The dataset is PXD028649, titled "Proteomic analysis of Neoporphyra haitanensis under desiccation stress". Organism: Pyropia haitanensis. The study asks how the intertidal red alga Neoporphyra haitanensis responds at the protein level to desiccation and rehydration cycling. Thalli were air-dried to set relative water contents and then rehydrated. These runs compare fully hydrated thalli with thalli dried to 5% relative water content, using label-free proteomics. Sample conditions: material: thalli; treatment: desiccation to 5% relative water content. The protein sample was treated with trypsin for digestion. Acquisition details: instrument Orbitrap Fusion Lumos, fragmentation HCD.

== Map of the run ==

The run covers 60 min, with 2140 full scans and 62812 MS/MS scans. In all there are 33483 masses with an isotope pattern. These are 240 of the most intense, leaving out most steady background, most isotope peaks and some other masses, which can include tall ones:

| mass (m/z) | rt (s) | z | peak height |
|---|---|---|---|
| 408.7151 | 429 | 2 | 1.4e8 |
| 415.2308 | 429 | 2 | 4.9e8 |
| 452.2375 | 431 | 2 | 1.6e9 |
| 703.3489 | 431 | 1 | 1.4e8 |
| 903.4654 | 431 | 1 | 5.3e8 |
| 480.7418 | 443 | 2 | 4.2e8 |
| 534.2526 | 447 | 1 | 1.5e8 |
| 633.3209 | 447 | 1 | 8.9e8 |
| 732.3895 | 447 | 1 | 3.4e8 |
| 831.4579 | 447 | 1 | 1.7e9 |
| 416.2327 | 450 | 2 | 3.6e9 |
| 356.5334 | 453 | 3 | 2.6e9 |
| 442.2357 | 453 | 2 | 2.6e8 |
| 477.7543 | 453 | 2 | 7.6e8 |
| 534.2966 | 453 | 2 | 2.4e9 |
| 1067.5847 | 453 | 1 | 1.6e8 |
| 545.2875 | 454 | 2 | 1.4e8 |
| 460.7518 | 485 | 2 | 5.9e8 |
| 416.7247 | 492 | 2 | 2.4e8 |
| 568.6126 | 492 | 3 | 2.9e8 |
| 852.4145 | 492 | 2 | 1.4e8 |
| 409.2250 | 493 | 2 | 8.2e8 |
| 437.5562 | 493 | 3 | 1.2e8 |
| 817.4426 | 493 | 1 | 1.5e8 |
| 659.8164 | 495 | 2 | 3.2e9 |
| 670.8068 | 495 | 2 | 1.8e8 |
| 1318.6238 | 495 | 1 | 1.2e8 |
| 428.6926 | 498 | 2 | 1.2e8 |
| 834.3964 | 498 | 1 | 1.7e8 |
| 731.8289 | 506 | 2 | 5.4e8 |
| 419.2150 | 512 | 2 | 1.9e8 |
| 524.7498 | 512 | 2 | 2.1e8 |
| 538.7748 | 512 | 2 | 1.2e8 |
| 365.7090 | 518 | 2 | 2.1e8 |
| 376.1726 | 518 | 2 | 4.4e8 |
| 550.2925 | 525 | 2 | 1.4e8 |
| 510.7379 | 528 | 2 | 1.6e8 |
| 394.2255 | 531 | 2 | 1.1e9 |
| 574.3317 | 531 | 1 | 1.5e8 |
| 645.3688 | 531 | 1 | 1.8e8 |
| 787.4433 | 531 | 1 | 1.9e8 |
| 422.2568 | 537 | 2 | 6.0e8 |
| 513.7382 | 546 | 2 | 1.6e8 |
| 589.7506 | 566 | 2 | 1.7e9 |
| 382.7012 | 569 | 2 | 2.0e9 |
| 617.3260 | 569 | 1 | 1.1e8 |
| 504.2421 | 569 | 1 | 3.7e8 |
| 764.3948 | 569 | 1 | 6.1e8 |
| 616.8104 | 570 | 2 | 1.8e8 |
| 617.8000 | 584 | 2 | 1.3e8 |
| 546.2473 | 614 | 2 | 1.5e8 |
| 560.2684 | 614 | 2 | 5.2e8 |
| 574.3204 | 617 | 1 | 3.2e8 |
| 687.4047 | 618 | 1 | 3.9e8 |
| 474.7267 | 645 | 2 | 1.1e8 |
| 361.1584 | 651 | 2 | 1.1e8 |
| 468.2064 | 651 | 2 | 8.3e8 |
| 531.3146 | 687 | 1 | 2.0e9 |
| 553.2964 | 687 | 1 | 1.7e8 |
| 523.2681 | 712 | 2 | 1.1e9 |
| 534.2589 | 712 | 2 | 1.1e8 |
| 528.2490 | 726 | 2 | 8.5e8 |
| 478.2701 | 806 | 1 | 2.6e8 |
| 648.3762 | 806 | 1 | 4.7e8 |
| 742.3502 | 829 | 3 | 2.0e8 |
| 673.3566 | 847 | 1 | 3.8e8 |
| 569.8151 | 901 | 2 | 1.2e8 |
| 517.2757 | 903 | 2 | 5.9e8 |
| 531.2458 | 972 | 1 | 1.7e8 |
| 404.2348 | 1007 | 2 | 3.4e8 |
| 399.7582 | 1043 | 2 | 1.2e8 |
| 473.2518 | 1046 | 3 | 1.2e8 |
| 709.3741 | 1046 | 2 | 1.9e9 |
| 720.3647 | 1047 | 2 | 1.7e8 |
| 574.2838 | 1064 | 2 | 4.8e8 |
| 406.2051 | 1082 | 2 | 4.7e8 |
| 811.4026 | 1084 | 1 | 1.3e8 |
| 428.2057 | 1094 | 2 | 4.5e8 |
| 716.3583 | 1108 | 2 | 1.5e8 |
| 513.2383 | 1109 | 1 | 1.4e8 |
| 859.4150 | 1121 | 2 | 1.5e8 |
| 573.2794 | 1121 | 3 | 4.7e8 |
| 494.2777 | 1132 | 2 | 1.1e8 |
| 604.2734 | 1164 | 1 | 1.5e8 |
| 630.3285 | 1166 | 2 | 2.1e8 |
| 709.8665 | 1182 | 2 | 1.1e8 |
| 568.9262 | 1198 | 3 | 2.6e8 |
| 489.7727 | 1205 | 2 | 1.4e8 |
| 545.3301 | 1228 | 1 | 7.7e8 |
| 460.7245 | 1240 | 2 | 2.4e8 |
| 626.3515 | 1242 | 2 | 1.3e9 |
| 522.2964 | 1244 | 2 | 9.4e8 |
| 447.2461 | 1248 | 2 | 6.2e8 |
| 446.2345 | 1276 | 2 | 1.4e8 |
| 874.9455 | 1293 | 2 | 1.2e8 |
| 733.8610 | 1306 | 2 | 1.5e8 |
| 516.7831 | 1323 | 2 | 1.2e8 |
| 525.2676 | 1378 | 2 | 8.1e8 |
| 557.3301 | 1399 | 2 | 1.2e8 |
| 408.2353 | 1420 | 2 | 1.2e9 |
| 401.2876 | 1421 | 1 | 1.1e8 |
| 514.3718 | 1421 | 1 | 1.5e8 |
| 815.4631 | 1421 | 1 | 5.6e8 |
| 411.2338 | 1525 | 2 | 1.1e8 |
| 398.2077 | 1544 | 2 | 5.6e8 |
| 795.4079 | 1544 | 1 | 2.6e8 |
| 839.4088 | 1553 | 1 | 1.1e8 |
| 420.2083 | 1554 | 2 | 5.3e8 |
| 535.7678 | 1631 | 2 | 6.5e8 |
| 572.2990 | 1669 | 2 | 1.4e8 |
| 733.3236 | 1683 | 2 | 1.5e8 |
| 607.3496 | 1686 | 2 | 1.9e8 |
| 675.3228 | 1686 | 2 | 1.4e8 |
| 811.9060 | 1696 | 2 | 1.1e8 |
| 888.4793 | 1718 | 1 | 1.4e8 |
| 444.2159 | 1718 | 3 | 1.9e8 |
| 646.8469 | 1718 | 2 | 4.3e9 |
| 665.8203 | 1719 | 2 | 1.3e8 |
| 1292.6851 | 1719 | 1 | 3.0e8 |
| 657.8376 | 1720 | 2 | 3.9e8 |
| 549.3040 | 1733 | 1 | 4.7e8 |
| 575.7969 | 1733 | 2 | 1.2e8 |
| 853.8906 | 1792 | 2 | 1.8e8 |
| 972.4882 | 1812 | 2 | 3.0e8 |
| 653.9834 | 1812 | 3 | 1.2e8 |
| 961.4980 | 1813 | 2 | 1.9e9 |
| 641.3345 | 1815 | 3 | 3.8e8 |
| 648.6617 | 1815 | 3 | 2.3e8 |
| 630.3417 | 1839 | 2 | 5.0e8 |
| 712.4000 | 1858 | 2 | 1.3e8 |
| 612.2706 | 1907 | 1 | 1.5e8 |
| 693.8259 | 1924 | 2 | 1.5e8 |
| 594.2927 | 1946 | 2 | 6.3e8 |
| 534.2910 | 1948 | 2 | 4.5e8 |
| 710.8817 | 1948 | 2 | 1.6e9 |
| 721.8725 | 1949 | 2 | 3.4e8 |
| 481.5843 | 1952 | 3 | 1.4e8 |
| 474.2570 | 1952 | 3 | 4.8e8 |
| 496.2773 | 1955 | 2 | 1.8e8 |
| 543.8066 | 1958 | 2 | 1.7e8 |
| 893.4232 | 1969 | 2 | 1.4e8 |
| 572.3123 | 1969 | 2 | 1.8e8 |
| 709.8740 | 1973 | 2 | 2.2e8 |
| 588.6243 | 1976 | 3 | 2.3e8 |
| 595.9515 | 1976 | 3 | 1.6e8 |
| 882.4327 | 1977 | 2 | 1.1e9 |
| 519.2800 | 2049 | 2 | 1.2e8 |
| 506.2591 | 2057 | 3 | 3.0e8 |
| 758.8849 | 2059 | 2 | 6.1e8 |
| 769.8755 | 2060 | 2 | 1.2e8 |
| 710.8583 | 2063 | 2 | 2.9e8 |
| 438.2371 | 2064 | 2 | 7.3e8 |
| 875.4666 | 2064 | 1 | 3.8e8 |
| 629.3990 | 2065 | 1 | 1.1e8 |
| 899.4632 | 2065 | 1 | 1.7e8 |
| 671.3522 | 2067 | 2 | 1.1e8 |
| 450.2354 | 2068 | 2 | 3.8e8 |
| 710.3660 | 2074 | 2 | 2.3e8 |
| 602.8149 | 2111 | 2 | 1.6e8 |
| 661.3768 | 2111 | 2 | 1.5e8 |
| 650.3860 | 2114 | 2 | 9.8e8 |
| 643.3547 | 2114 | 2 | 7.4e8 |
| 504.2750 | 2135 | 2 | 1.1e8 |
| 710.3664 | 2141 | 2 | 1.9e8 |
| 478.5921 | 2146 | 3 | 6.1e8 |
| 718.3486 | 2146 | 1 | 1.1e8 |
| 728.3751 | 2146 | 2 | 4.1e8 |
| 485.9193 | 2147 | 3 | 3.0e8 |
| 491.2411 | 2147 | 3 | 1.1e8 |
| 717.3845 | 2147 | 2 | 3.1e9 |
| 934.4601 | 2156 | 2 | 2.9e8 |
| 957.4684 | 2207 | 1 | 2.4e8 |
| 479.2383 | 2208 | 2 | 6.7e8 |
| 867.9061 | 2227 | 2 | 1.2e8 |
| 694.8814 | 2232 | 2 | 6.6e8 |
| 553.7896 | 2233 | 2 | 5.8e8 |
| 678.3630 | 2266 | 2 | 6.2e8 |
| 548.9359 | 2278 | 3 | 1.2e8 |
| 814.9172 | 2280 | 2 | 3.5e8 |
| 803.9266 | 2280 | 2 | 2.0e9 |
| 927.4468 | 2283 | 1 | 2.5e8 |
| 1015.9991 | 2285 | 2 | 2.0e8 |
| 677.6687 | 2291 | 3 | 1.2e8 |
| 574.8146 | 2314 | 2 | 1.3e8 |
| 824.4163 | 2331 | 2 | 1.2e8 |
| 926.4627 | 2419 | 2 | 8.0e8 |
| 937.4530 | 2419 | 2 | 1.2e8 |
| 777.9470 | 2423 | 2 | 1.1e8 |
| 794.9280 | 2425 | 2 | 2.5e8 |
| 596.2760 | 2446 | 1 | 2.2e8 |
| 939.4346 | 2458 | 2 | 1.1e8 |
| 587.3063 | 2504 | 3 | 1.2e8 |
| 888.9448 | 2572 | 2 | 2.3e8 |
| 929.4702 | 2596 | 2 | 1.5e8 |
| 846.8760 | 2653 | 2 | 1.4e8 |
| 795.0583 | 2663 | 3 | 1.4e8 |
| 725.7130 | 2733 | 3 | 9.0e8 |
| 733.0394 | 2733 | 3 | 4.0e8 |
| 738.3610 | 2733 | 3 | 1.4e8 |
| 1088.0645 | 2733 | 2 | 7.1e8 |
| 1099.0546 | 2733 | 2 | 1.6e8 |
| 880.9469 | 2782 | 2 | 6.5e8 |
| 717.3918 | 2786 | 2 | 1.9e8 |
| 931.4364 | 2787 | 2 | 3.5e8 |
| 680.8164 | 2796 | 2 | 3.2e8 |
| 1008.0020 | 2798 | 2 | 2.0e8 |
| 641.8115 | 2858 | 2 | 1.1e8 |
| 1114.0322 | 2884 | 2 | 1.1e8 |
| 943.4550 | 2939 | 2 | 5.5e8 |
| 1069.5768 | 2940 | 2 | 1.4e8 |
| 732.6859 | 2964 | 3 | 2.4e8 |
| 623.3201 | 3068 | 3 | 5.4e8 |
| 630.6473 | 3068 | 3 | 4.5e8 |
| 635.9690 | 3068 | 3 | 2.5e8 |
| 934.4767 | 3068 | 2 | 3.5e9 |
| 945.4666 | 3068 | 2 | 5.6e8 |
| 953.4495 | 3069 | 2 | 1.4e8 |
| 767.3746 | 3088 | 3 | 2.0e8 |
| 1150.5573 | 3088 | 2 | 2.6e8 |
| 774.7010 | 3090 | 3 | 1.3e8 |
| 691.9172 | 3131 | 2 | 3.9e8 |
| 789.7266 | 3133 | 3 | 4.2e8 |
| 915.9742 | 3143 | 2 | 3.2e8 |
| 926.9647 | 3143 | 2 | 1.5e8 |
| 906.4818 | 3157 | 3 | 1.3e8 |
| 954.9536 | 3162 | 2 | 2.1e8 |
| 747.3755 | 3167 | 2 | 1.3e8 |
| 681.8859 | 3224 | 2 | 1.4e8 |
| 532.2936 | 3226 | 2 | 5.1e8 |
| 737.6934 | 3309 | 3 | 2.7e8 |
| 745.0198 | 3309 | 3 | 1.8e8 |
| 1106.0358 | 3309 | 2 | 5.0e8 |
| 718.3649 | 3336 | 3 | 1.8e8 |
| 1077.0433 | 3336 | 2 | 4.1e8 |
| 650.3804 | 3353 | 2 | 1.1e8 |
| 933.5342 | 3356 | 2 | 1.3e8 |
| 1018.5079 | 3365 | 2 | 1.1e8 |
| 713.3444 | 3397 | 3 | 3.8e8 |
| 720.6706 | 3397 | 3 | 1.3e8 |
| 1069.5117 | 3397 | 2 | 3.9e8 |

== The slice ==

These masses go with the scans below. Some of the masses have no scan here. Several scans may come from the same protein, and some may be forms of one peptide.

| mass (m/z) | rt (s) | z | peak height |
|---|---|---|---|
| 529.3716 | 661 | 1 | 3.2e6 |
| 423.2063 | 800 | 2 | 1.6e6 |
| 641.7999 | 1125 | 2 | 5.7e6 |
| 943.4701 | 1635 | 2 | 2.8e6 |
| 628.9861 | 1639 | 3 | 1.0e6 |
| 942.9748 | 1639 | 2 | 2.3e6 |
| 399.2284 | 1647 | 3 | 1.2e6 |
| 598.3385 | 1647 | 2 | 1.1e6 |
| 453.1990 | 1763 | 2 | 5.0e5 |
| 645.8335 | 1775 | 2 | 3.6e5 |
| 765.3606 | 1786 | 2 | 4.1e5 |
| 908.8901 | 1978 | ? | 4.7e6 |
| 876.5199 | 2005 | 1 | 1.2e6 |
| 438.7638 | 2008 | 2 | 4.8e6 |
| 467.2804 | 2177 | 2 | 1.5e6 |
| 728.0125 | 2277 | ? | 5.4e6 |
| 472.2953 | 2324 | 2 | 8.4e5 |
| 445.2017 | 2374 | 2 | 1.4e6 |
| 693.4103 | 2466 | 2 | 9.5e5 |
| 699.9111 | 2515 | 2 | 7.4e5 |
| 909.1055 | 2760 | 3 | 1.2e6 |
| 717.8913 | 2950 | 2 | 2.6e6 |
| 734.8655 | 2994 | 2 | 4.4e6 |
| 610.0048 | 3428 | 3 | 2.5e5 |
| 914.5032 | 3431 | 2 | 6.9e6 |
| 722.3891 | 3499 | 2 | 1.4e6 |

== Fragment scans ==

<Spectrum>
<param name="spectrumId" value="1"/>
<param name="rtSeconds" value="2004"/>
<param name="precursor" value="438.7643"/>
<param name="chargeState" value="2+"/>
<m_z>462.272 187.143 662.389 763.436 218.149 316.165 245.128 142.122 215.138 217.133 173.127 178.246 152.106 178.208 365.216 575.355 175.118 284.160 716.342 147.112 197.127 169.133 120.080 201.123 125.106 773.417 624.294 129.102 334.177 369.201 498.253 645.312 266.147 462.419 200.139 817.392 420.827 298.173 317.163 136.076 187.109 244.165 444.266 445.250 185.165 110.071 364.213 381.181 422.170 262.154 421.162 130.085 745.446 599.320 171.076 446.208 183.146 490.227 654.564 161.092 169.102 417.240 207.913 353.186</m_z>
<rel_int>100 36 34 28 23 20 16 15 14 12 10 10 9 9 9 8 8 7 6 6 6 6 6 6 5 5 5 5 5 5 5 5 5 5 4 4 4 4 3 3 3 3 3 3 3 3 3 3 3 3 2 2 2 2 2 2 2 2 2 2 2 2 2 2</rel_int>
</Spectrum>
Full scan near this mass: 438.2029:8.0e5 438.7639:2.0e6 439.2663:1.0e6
Labelled peaks: 462.27 = y4, 187.14 = a2, 662.39 = y6, 763.44 = y7, 218.15 = y2, 316.17 = int(PFA), 245.13 = int(PF), 215.14 = b2, 217.13 = int(PF-CO), 365.22 = y3, 575.36 = y5, 284.16 = b3-H2O, 147.11 = y1, 197.13 = b2-H2O, 120.08 = imm(F), 201.12 = y2-NH3, 129.10 = y1-H2O, 200.14 = y2-H2O, 298.17 = int(SLP), 445.25 = y4-NH3, 130.09 = y1-NH3
Likeliest peptide: LTSLPFAK, 99%
From: Uncharacterized protein (I4F81_007391, A0ACC3C401, Pyropia yezoensis)

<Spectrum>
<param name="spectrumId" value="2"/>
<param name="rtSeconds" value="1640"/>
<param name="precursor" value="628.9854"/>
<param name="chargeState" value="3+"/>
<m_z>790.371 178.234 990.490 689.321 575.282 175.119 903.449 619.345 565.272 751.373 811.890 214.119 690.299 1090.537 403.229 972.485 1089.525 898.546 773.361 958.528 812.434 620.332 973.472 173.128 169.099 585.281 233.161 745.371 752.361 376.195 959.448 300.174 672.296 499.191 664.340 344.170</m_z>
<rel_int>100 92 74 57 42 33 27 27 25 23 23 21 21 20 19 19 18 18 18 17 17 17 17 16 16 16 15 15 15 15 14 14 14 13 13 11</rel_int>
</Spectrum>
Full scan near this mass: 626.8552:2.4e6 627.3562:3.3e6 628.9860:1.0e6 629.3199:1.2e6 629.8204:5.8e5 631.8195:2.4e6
Labelled peaks: 790.37 = y7, 990.49 = y9, 689.32 = y6, 575.28 = y5, 175.12 = y1, 903.45 = y8, 214.12 = b3, 403.23 = y3, 972.49 = y9-H2O, 973.47 = y9-NH3, 169.10 = int(AP), 752.36 = y16++, 672.30 = y6-NH3
Likeliest peptide: AAAPAAGGAGTVSLTNGDLDR, 90%
From: Uncharacterized protein (I4F81_003711, A0ACC3BUI7, Pyropia yezoensis)

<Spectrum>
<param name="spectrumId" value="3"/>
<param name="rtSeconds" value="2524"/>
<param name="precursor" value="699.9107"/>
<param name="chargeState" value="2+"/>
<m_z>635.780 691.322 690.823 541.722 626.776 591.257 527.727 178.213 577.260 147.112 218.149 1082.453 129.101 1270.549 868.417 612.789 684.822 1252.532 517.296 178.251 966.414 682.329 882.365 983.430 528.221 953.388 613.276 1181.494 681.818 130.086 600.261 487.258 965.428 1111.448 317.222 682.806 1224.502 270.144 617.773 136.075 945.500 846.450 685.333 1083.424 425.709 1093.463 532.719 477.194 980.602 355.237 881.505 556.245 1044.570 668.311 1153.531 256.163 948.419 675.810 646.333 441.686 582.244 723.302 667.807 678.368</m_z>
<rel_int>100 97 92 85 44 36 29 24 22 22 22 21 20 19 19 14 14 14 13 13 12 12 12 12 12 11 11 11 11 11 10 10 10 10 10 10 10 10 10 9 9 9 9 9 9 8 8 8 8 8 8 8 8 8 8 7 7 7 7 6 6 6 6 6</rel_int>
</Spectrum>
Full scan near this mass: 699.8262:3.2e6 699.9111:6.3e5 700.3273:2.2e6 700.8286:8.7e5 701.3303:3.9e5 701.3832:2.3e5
Labelled peaks: 487.26 = y4, 945.50 = y8, 846.45 = y7, 355.24 = b4, 1044.57 = y9, 256.16 = b3
Likeliest peptide: LAAVVVM[+15.9949]VLPNTR, 90%
From: Uncharacterized protein (I4F81_000287, A0ACC3BIB7, Pyropia yezoensis)

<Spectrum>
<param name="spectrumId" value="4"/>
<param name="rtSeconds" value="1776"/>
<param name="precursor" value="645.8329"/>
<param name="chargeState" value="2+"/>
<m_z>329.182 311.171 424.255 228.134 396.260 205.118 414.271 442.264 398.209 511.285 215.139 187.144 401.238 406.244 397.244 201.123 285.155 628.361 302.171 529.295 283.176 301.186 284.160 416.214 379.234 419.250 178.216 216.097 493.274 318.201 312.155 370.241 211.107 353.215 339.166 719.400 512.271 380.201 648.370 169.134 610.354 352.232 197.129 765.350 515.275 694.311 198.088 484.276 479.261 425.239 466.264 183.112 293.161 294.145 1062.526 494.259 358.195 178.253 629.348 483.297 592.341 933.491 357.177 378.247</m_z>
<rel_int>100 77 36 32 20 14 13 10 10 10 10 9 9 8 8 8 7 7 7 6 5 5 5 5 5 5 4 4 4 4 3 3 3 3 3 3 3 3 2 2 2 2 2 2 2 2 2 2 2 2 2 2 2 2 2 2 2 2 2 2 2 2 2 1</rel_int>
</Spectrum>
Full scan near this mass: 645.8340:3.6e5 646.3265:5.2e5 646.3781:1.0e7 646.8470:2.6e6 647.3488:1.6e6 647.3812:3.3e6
Labelled peaks: 201.12 = a2, 211.11 = b2-H2O, 719.40 = y7, 648.37 = y6, 1062.53 = y10, 933.49 = y9
Likeliest peptide: EVEDVAGPVFTK, 90%
From: Uncharacterized protein (I4F81_003402, A0ACC3BSY3, Pyropia yezoensis)

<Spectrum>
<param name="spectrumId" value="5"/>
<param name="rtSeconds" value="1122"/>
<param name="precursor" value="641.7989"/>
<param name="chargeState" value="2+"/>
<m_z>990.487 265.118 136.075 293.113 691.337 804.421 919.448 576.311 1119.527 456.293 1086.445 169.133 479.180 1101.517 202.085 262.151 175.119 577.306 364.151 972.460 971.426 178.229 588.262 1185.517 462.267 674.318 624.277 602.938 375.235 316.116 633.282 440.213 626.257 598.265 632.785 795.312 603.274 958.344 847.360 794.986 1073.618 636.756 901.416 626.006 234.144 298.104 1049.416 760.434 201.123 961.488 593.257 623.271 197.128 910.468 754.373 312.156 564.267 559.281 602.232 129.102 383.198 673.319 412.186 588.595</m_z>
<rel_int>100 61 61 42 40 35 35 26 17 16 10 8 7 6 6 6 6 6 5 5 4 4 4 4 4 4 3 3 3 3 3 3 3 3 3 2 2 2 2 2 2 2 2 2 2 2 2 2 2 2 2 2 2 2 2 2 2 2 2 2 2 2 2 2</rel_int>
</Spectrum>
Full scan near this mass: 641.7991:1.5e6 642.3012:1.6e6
Labelled peaks: 990.49 = y9, 265.12 = a2, 136.08 = imm(Y), 293.11 = b2, 691.34 = y6, 804.42 = y7, 919.45 = y8, 576.31 = y5, 1119.53 = y10, 479.18 = b4, 1101.52 = y10-H2O, 262.15 = y2, 175.12 = y1, 364.15 = b3, 462.27 = y4, 375.24 = y3, 316.12 = int(EAD), 633.28 = precursor-NH3++, 298.10 = int(EAD-H2O), 201.12 = int(SI), 559.28 = y5-NH3
Likeliest peptide: YEADIDNSISR, 99%
From: Uncharacterized protein (I4F81_000287, A0ACC3BIB7, Pyropia yezoensis)

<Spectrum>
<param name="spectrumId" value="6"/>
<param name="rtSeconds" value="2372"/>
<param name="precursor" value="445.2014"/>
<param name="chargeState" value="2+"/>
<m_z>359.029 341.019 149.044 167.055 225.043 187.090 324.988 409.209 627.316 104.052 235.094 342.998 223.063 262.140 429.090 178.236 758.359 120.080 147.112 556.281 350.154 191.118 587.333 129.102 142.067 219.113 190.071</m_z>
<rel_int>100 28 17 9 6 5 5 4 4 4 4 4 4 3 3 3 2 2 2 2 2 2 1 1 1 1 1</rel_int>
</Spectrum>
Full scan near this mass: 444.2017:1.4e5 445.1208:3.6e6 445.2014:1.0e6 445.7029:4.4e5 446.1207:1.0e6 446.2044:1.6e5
Labelled peaks: 409.21 = y3, 627.32 = y5, 104.05 = imm(M), 235.09 = a2, 262.14 = y2, 758.36 = y6, 120.08 = imm(F), 147.11 = y1, 556.28 = y4, 129.10 = y1-H2O
Likeliest peptide: MMAFFDK, 90%
From: Uncharacterized protein (I4F81_003947, A0ACC3BUX5, Pyropia yezoensis)

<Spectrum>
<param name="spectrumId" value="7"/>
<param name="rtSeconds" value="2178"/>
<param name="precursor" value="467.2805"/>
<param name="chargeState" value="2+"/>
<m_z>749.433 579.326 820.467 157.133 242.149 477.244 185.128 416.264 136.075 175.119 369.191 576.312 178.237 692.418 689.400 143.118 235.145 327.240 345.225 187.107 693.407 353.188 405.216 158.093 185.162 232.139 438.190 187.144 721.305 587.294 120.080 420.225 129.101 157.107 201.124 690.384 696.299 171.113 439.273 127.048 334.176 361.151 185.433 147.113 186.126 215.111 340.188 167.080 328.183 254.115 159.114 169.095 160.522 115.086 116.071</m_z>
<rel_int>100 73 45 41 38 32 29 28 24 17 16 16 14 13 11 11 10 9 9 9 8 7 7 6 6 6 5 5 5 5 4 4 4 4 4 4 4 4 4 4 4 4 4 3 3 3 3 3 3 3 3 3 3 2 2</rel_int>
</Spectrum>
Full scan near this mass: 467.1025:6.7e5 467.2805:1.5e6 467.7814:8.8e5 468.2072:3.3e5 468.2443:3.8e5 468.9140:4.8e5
Labelled peaks: 749.43 = y7, 579.33 = y5, 820.47 = y8, 157.13 = a2, 242.15 = b3, 185.13 = b2, 416.26 = y4, 136.08 = imm(Y), 175.12 = y1, 692.42 = y6, 143.12 = int(GL-CO), 345.23 = y3, 405.22 = int(AGLY), 158.09 = y1-NH3, 232.14 = y2, 171.11 = int(GL), 334.18 = int(GLY), 215.11 = y2-NH3
Likeliest peptide: LAGLYALGR, 99%
From: Uncharacterized protein (I4F81_007775, A0ACC3C5J4, Pyropia yezoensis)

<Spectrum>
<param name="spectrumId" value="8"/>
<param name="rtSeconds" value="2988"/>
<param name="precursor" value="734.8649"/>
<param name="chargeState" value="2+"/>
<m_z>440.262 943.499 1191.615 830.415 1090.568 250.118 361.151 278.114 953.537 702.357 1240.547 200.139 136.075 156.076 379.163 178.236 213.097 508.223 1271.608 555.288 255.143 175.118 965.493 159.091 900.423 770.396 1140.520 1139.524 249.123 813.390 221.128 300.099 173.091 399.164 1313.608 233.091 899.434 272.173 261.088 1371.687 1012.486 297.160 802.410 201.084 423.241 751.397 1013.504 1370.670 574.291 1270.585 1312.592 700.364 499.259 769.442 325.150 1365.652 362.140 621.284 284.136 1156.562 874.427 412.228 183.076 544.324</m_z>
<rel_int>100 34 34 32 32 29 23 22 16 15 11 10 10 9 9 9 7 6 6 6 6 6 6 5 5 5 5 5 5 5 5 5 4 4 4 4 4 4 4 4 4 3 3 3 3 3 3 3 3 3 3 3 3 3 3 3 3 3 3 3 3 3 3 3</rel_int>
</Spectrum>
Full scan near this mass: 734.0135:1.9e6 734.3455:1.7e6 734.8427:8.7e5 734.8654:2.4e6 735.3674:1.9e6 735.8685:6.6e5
Labelled peaks: 440.26 = y4, 943.50 = y8, 1191.62 = y10, 830.42 = y7, 1090.57 = y9, 250.12 = a2, 361.15 = b3-H2O, 278.11 = b2, 702.36 = y6, 136.08 = imm(Y), 379.16 = b3, 508.22 = b4-H2O, 555.29 = y5, 255.14 = y2-NH3, 175.12 = y1, 249.12 = int(TF), 813.39 = y7-NH3, 221.13 = int(TF-CO), 272.17 = y2, 261.09 = b2-NH3
Likeliest peptide: NYTFLQFDPAPR, 99%
From: Uncharacterized protein (I4F81_003711, A0ACC3BUI7, Pyropia yezoensis)

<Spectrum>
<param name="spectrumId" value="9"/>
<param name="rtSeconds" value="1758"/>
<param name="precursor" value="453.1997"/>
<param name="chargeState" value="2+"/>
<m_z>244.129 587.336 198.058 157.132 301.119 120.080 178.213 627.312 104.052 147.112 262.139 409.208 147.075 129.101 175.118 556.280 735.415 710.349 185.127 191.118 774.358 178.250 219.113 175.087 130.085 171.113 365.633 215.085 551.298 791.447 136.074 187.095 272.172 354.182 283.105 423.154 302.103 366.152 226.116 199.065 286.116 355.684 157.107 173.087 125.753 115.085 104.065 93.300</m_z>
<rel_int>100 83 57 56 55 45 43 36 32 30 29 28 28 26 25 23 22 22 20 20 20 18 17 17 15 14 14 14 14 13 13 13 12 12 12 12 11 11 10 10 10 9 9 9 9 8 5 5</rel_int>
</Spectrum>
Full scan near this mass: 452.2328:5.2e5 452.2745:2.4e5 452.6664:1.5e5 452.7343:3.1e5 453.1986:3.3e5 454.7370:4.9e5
Compared with scan 6, this peptide measures about 16.00 Da heavier. Shared peaks include that scan's y1, y2, y3, y4 and y5.
Labelled peaks: 244.13 = y2-H2O, 120.08 = imm(F), 627.31 = y5, 104.05 = imm(M), 147.11 = y1, 262.14 = y2, 409.21 = y3, 129.10 = y1-H2O, 556.28 = y4, 710.35 = y6-CH4SO, 130.09 = y1-NH3, 215.09 = b2-CH4SO
Likeliest peptide: MM[+15.9949]AFFDK, 70%; or M[+15.9949]MAFFDK, 30%
From: Uncharacterized protein (I4F81_003947, A0ACC3BUX5, Pyropia yezoensis)

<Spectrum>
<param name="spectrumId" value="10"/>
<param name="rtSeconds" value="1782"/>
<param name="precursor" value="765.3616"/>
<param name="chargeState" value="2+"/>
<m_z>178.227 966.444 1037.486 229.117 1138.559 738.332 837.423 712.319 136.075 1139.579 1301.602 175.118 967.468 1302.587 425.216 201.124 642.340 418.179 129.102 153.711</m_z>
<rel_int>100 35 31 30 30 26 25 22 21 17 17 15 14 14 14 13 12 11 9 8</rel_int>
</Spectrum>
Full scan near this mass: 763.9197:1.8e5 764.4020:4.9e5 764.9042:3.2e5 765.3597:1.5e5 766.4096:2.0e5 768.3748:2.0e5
Labelled peaks: 966.44 = y8, 1037.49 = y9, 229.12 = b2, 1138.56 = y10, 738.33 = y6, 837.42 = y7, 136.08 = imm(Y), 1301.60 = y11, 175.12 = y1, 201.12 = a2
Likeliest peptide: VEYTAEVDDVYAR, 99%
From: Uncharacterized protein (I4F81_009815, A0ACC3CB51, Pyropia yezoensis)

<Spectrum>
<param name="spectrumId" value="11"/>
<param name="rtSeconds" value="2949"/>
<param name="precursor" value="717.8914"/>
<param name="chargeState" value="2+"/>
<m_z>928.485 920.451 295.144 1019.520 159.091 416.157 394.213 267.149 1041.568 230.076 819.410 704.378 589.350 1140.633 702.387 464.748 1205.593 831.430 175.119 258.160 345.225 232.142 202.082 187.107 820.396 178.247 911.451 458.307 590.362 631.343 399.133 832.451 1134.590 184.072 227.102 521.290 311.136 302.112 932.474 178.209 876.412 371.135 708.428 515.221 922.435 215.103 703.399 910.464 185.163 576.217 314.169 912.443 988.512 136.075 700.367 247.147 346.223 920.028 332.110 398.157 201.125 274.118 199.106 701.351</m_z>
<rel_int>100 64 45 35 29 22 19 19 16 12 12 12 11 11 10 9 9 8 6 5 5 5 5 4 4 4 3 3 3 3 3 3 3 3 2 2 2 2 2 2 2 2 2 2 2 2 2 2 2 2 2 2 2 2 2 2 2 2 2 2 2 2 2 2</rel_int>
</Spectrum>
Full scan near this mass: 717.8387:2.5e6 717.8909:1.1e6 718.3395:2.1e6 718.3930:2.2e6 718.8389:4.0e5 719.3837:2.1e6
Labelled peaks: 928.49 = y8, 295.14 = b2, 1019.52 = b9, 394.21 = b3, 267.15 = a2, 1041.57 = y9, 1140.63 = y10, 702.39 = y6, 464.75 = y8++, 831.43 = y7, 175.12 = y1, 911.45 = y8-NH3, 227.10 = int(PE), 521.29 = y9++, 910.46 = y8-H2O, 199.11 = int(PE-CO)
Likeliest peptide: FFVLPEATNQLR, 99%
From: Uncharacterized protein (I4F81_003735, A0ACC3BSZ6, Pyropia yezoensis)
Further peaks fit a co-eluting peptide: NDWVTDDMILGR, 2+, precursor 717.84. Ions: 230.08 = b2, 232.14 = y2, 345.23 = y3, 416.16 = b3, 458.31 = y4, 515.22 = b4, 589.35 = y5, 704.38 = y6, 920.45 = y8, 1205.59 = y10

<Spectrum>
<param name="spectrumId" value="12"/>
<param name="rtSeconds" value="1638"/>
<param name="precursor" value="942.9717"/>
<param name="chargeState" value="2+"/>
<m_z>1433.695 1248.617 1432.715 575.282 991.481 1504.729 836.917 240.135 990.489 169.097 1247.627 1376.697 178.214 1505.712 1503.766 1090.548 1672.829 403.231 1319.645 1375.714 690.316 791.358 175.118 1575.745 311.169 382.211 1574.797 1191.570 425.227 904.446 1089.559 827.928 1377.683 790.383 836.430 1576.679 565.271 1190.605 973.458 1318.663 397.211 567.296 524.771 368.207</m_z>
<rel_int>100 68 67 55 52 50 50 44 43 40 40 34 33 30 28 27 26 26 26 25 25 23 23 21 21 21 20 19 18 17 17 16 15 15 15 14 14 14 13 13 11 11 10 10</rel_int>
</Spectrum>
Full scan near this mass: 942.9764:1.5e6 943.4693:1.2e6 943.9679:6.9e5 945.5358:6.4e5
The same neutral mass as scan 2, in a different charge state and at about the same time. The peaks in common include that scan's y1, y3, y5, y7 and y9.
Labelled peaks: 1432.72 = y15, 575.28 = y5, 240.14 = int(AAP), 990.49 = y9, 1247.63 = y12, 1503.77 = y16, 403.23 = y3, 1375.71 = y14, 175.12 = y1, 311.17 = b4, 382.21 = b5, 1574.80 = y17, 1089.56 = y10, 790.38 = y7, 836.43 = y18++, 1190.61 = y11, 973.46 = y9-NH3, 1318.66 = y13, 567.30 = b8
Likeliest peptide: AAAPAAGGAGTVSLTNGDLDR, 99%
From: Uncharacterized protein (I4F81_003711, A0ACC3BUI7, Pyropia yezoensis)

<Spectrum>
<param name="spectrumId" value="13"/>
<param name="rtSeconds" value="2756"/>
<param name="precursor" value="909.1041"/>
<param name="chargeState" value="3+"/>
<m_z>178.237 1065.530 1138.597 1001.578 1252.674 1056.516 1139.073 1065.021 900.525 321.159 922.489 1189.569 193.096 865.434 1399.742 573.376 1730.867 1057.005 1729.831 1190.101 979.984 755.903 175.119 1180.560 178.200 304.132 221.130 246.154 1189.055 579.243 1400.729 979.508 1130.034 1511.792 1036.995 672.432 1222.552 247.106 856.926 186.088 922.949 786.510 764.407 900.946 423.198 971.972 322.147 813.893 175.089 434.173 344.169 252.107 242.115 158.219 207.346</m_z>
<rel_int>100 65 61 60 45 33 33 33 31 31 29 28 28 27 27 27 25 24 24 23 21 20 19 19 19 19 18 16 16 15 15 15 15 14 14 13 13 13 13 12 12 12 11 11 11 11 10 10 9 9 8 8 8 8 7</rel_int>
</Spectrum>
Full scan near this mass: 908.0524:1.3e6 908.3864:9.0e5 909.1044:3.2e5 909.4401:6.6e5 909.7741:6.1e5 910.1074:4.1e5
Labelled peaks: 1065.53 = y19++ M+1, 1001.58 = y9, 1252.67 = y11, 1056.52 = y19-NH3++, 1065.02 = y19++, 900.53 = y8, 865.43 = y15++, 1399.74 = y12, 573.38 = y5, 1729.83 = y15, 755.90 = y13-NH3++, 175.12 = y1, 1180.56 = y21-NH3++, 246.15 = y2, 979.51 = y17++, 1130.03 = y20-NH3++, 672.43 = y6, 856.93 = y15-NH3++, 186.09 = b3, 764.41 = y13++
Likeliest peptide: GAGYTFGNDISDQFNHTNNVTLIAR, 98%
From: Uncharacterized protein (I4F81_003711, A0ACC3BUI7, Pyropia yezoensis)

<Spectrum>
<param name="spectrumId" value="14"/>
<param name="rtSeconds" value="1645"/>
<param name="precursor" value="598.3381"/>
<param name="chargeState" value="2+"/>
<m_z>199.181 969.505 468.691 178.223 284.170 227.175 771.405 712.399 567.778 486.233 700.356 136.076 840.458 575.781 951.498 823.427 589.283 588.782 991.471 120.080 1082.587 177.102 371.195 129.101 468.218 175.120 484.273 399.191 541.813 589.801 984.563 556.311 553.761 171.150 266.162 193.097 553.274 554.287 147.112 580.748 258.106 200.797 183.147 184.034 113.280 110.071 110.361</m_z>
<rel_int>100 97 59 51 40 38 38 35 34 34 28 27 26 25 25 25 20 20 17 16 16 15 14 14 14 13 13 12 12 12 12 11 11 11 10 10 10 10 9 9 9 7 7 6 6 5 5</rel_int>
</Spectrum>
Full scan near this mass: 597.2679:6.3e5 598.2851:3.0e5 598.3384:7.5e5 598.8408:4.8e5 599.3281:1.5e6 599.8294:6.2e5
Labelled peaks: 199.18 = a2, 969.51 = y8, 284.17 = y2, 227.18 = b2, 712.40 = y6, 486.23 = y4, 840.46 = y7, 951.50 = y8-H2O, 823.43 = y7-NH3, 1082.59 = y9, 371.20 = int(IEQ), 129.10 = y1-H2O, 468.22 = y4-H2O, 484.27 = b4, 399.19 = y3, 266.16 = y2-H2O, 147.11 = y1, 258.11 = int(EQ), 110.07 = imm(H)
Likeliest peptide: IIEQLLSDHK, 99%
From: Glutaredoxin (ORF107, M9PR12, Pyropia haitanensis)

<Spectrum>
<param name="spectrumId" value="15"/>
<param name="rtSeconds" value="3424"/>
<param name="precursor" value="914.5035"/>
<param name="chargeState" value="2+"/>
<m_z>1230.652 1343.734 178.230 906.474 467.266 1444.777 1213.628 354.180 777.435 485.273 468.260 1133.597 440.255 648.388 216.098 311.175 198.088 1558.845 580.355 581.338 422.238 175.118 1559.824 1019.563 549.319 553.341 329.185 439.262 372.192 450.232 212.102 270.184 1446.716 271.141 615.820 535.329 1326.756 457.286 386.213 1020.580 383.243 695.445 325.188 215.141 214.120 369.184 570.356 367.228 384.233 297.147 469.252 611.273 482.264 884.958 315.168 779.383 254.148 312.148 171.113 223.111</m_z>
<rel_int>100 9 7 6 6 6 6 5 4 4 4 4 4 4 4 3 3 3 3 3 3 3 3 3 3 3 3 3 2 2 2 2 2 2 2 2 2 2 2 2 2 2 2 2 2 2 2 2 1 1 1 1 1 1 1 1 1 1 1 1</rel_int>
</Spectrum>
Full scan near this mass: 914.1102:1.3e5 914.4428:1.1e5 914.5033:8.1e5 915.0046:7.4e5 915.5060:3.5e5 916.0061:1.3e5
Labelled peaks: 1230.65 = y10, 1343.73 = y11, 906.47 = y7, 467.27 = b5-H2O, 1444.78 = y12, 1213.63 = y10-NH3, 777.44 = y6, 485.27 = b5, 1133.60 = y9, 648.39 = y5, 216.10 = int(NT), 311.18 = int(NTL-H2O), 198.09 = int(NT-H2O), 1558.85 = y13, 580.36 = b6-H2O, 581.34 = b6-NH3, 175.12 = y1, 1019.56 = y8, 549.32 = y4, 329.19 = int(NTL), 372.19 = int(GVNT), 212.10 = int(PN), 270.18 = b3, 271.14 = int(GVN), 615.82 = y10++, 325.19 = int(LPN), 215.14 = int(TL), 214.12 = int(VN), 315.17 = int(VNT), 171.11 = b2
Likeliest peptide: IGVNTLPNIEEVNIFR, 99%
From: Uncharacterized protein (I4F81_001902, A0ACC3BMX3, Pyropia yezoensis)

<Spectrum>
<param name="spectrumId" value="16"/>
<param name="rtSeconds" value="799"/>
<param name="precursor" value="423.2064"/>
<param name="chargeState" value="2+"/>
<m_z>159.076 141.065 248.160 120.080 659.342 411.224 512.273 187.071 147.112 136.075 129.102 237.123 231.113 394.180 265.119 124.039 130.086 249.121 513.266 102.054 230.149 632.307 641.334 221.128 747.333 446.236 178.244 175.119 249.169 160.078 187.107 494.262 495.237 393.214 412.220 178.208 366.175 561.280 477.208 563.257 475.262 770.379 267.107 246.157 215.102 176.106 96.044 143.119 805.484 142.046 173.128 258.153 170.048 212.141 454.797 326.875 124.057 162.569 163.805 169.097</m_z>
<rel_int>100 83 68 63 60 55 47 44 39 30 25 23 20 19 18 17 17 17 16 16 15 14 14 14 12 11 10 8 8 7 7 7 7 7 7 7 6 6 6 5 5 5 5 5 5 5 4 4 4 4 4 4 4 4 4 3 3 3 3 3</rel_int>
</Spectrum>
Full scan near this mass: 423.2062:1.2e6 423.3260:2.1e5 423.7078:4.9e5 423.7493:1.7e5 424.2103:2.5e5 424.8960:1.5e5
Labelled peaks: 159.08 = a2, 248.16 = y2, 120.08 = imm(F), 659.34 = y5, 411.22 = y3, 512.27 = y4, 187.07 = b2, 147.11 = y1, 136.08 = imm(Y), 129.10 = y1-H2O, 237.12 = int(TY-CO), 265.12 = int(TY), 130.09 = y1-NH3, 102.05 = imm(E), 230.15 = y2-H2O, 641.33 = y5-H2O, 160.08 = a2 M+1, 494.26 = y4-H2O, 495.24 = y4-NH3, 393.21 = y3-H2O, 770.38 = y6-H2O
Likeliest peptide: GEFTYTK, 90%
From: Uncharacterized protein (I4F81_003947, A0ACC3BUX5, Pyropia yezoensis)

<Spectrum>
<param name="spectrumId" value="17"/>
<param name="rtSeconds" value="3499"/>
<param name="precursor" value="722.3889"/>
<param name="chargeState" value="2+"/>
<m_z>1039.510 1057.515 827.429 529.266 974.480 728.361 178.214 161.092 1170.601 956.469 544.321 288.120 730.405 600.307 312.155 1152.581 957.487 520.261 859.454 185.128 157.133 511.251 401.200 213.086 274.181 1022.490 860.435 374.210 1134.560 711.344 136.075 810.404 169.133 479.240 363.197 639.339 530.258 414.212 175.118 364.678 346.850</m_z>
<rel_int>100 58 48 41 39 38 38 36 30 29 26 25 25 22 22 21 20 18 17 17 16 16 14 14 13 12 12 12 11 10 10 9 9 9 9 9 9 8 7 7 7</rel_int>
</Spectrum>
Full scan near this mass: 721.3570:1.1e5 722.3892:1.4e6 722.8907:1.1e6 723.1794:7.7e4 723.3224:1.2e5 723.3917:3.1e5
Labelled peaks: 1039.51 = b10-H2O, 1057.52 = b10, 827.43 = b8, 529.27 = b5, 728.36 = b7, 161.09 = y2, 1170.60 = b11, 956.47 = b9, 288.12 = b3, 600.31 = b6, 1152.58 = b11-H2O, 185.13 = int(LA), 157.13 = int(LA-CO), 511.25 = b5-H2O, 401.20 = b4, 274.18 = y3, 711.34 = b7-NH3, 810.40 = b8-NH3
Likeliest peptide: TGELQAQVETLLAA, 99%
From: Glutaredoxin (ORF107, M9PR12, Pyropia haitanensis)

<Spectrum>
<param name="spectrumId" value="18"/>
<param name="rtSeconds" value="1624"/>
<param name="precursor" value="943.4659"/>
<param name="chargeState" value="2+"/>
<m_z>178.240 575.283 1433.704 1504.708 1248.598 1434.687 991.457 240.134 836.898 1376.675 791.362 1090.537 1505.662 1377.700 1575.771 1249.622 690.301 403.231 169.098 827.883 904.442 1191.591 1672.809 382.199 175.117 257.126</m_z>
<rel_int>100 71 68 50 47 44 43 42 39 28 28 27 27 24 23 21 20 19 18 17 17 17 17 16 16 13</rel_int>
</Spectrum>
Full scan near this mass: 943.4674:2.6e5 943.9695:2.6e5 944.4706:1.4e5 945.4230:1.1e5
Against scan 2, this peptide measures about 0.98 Da heavier. Recurring here: that scan's y1, y3 and y5. Moved by the same mass: that scan's y6 to 690.30, y7 to 791.36, y8 to 904.44, y9 to 991.46.
Labelled peaks: 575.28 = y5, 1433.70 = y15, 1504.71 = y16, 1248.60 = y12, 991.46 = y9, 240.13 = int(AAP), 836.90 = y18++, 1376.68 = y14, 791.36 = y7, 1090.54 = y10, 1575.77 = y17, 690.30 = y6, 403.23 = y3, 169.10 = int(AP), 904.44 = y8, 1191.59 = y11, 1672.81 = y18, 175.12 = y1, 257.13 = int(AAGG)
Likeliest peptide: AAAPAAGGAGTVSLTN[+0.9840]GDLDR, 99%
From: Uncharacterized protein (I4F81_003711, A0ACC3BUI7, Pyropia yezoensis)

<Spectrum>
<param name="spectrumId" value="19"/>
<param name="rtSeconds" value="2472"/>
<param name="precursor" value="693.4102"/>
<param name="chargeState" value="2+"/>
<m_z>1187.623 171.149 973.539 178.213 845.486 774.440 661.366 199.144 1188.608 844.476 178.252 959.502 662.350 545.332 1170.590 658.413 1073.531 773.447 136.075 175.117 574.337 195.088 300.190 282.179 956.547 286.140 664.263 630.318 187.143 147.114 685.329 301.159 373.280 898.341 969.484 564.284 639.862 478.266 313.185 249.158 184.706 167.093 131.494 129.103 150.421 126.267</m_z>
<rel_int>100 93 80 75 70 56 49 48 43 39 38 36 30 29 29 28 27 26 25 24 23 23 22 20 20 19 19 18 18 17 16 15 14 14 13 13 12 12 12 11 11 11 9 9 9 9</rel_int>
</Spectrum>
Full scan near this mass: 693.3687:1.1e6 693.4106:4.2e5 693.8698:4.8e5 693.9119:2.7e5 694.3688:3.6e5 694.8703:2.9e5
Labelled peaks: 171.15 = a2, 973.54 = y10, 845.49 = y9, 774.44 = y8, 661.37 = y7, 199.14 = b2, 175.12 = y1, 574.34 = y6, 300.19 = b3, 282.18 = b3-H2O, 478.27 = y10-H2O++
Likeliest peptide: VVTIQALSGTGALR, 99%
From: Uncharacterized protein (I4F81_000181, A0ACC3BI44, Pyropia yezoensis)
Further peaks fit a co-eluting peptide: VVNNDADIGDLLK, 2+, precursor 693.37. Ions: 147.11 = y1, 313.19 = b3, 373.28 = y3, 545.33 = y5, 658.41 = y6, 844.48 = y8, 959.50 = y9

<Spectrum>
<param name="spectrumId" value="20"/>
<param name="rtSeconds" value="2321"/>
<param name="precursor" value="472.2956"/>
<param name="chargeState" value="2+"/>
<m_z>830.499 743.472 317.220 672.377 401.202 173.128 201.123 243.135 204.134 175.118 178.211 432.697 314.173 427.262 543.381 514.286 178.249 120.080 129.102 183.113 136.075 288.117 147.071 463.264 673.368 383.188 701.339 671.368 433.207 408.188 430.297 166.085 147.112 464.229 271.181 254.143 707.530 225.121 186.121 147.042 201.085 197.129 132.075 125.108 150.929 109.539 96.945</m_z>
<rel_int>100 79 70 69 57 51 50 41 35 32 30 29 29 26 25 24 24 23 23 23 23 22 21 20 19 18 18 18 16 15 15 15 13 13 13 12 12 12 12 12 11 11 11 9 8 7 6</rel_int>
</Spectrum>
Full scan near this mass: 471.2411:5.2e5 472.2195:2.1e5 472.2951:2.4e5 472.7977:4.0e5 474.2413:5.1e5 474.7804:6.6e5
Labelled peaks: 830.50 = y8, 743.47 = y7, 317.22 = y3, 401.20 = b4, 173.13 = a2, 201.12 = b2, 243.14 = int(EL), 204.13 = y2, 314.17 = int(AEL), 543.38 = y5, 514.29 = b5, 129.10 = y1-H2O, 183.11 = b2-H2O, 288.12 = int(SAE), 383.19 = b4-H2O, 430.30 = y4, 147.11 = y1, 225.12 = int(EL-H2O), 186.12 = y2-H2O, 201.09 = int(AE)
Likeliest peptide: LSAELILGK, 99%
From: Uncharacterized protein (I4F81_000181, A0ACC3BI44, Pyropia yezoensis)

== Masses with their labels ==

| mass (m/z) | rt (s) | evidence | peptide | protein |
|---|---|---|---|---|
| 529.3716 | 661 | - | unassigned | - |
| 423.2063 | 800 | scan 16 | GEFTYTK | Uncharacterized protein (A0ACC3BUX5) |
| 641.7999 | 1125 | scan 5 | YEADIDNSISR | Uncharacterized protein (A0ACC3BIB7) |
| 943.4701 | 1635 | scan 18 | AAAPAAGGAGTVSLTN[+0.9840]GDLDR | Uncharacterized protein (A0ACC3BUI7) |
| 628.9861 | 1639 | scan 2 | AAAPAAGGAGTVSLTNGDLDR | Uncharacterized protein (A0ACC3BUI7) |
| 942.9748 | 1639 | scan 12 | AAAPAAGGAGTVSLTNGDLDR | Uncharacterized protein (A0ACC3BUI7) |
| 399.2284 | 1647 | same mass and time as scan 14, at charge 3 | IIEQLLSDHK | ORF107 |
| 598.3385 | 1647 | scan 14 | IIEQLLSDHK | ORF107 |
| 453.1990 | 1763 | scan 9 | MM[+15.9949]AFFDK (site uncertain) | Uncharacterized protein (A0ACC3BUX5) |
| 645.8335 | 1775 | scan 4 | EVEDVAGPVFTK | Uncharacterized protein (A0ACC3BSY3) |
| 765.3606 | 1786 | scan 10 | VEYTAEVDDVYAR | Uncharacterized protein (A0ACC3CB51) |
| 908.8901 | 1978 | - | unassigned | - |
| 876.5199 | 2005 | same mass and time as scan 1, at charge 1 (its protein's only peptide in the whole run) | LTSLPFAK | Uncharacterized protein (A0ACC3C401) (rests on one peptide) |
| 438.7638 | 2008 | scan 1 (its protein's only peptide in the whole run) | LTSLPFAK | Uncharacterized protein (A0ACC3C401) (rests on one peptide) |
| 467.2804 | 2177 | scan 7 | LAGLYALGR | Uncharacterized protein (A0ACC3C5J4) |
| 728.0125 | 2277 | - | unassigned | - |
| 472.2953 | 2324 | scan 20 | LSAELILGK | Uncharacterized protein (A0ACC3BI44) |
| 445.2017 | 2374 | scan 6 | MMAFFDK | Uncharacterized protein (A0ACC3BUX5) |
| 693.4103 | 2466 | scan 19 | VVTIQALSGTGALR | Uncharacterized protein (A0ACC3BI44) |
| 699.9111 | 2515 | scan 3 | LAAVVVM[+15.9949]VLPNTR | Uncharacterized protein (A0ACC3BIB7) |
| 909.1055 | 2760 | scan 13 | GAGYTFGNDISDQFNHTNNVTLIAR | Uncharacterized protein (A0ACC3BUI7) |
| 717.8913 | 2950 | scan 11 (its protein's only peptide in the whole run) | FFVLPEATNQLR | Uncharacterized protein (A0ACC3BSZ6) (rests on one peptide) |
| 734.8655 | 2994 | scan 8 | NYTFLQFDPAPR | Uncharacterized protein (A0ACC3BUI7) |
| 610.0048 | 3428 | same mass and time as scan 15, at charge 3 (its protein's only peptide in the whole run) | IGVNTLPNIEEVNIFR | Uncharacterized protein (A0ACC3BMX3) (rests on one peptide) |
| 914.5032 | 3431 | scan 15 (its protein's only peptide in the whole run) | IGVNTLPNIEEVNIFR | Uncharacterized protein (A0ACC3BMX3) (rests on one peptide) |
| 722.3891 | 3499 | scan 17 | TGELQAQVETLLAA | ORF107 |

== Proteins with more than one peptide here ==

- Scans 2, 8, 12, 13 and 18: 3 peptides of Uncharacterized protein (I4F81_003711, A0ACC3BUI7, Pyropia yezoensis). These scans cover residues 48-68, 273-297 and 341-352 of its 367 residues.
- Scans 3 and 5: 2 peptides of Uncharacterized protein (I4F81_000287, A0ACC3BIB7, Pyropia yezoensis). These scans cover residues 75-87 and 103-113 of its 160 residues.
- Scans 6, 9 and 16: 2 peptides of Uncharacterized protein (I4F81_003947, A0ACC3BUX5, Pyropia yezoensis). These scans cover residues 182-195 of its 270 residues.
- Scans 14 and 17: 2 peptides of Glutaredoxin (ORF107, M9PR12, Pyropia haitanensis). These scans cover residues 8-17 and 94-107 of its 107 residues.
- Scans 19 and 20: 2 peptides of Uncharacterized protein (I4F81_000181, A0ACC3BI44, Pyropia yezoensis). These scans cover residues 91-99 and 109-122 of its 438 residues.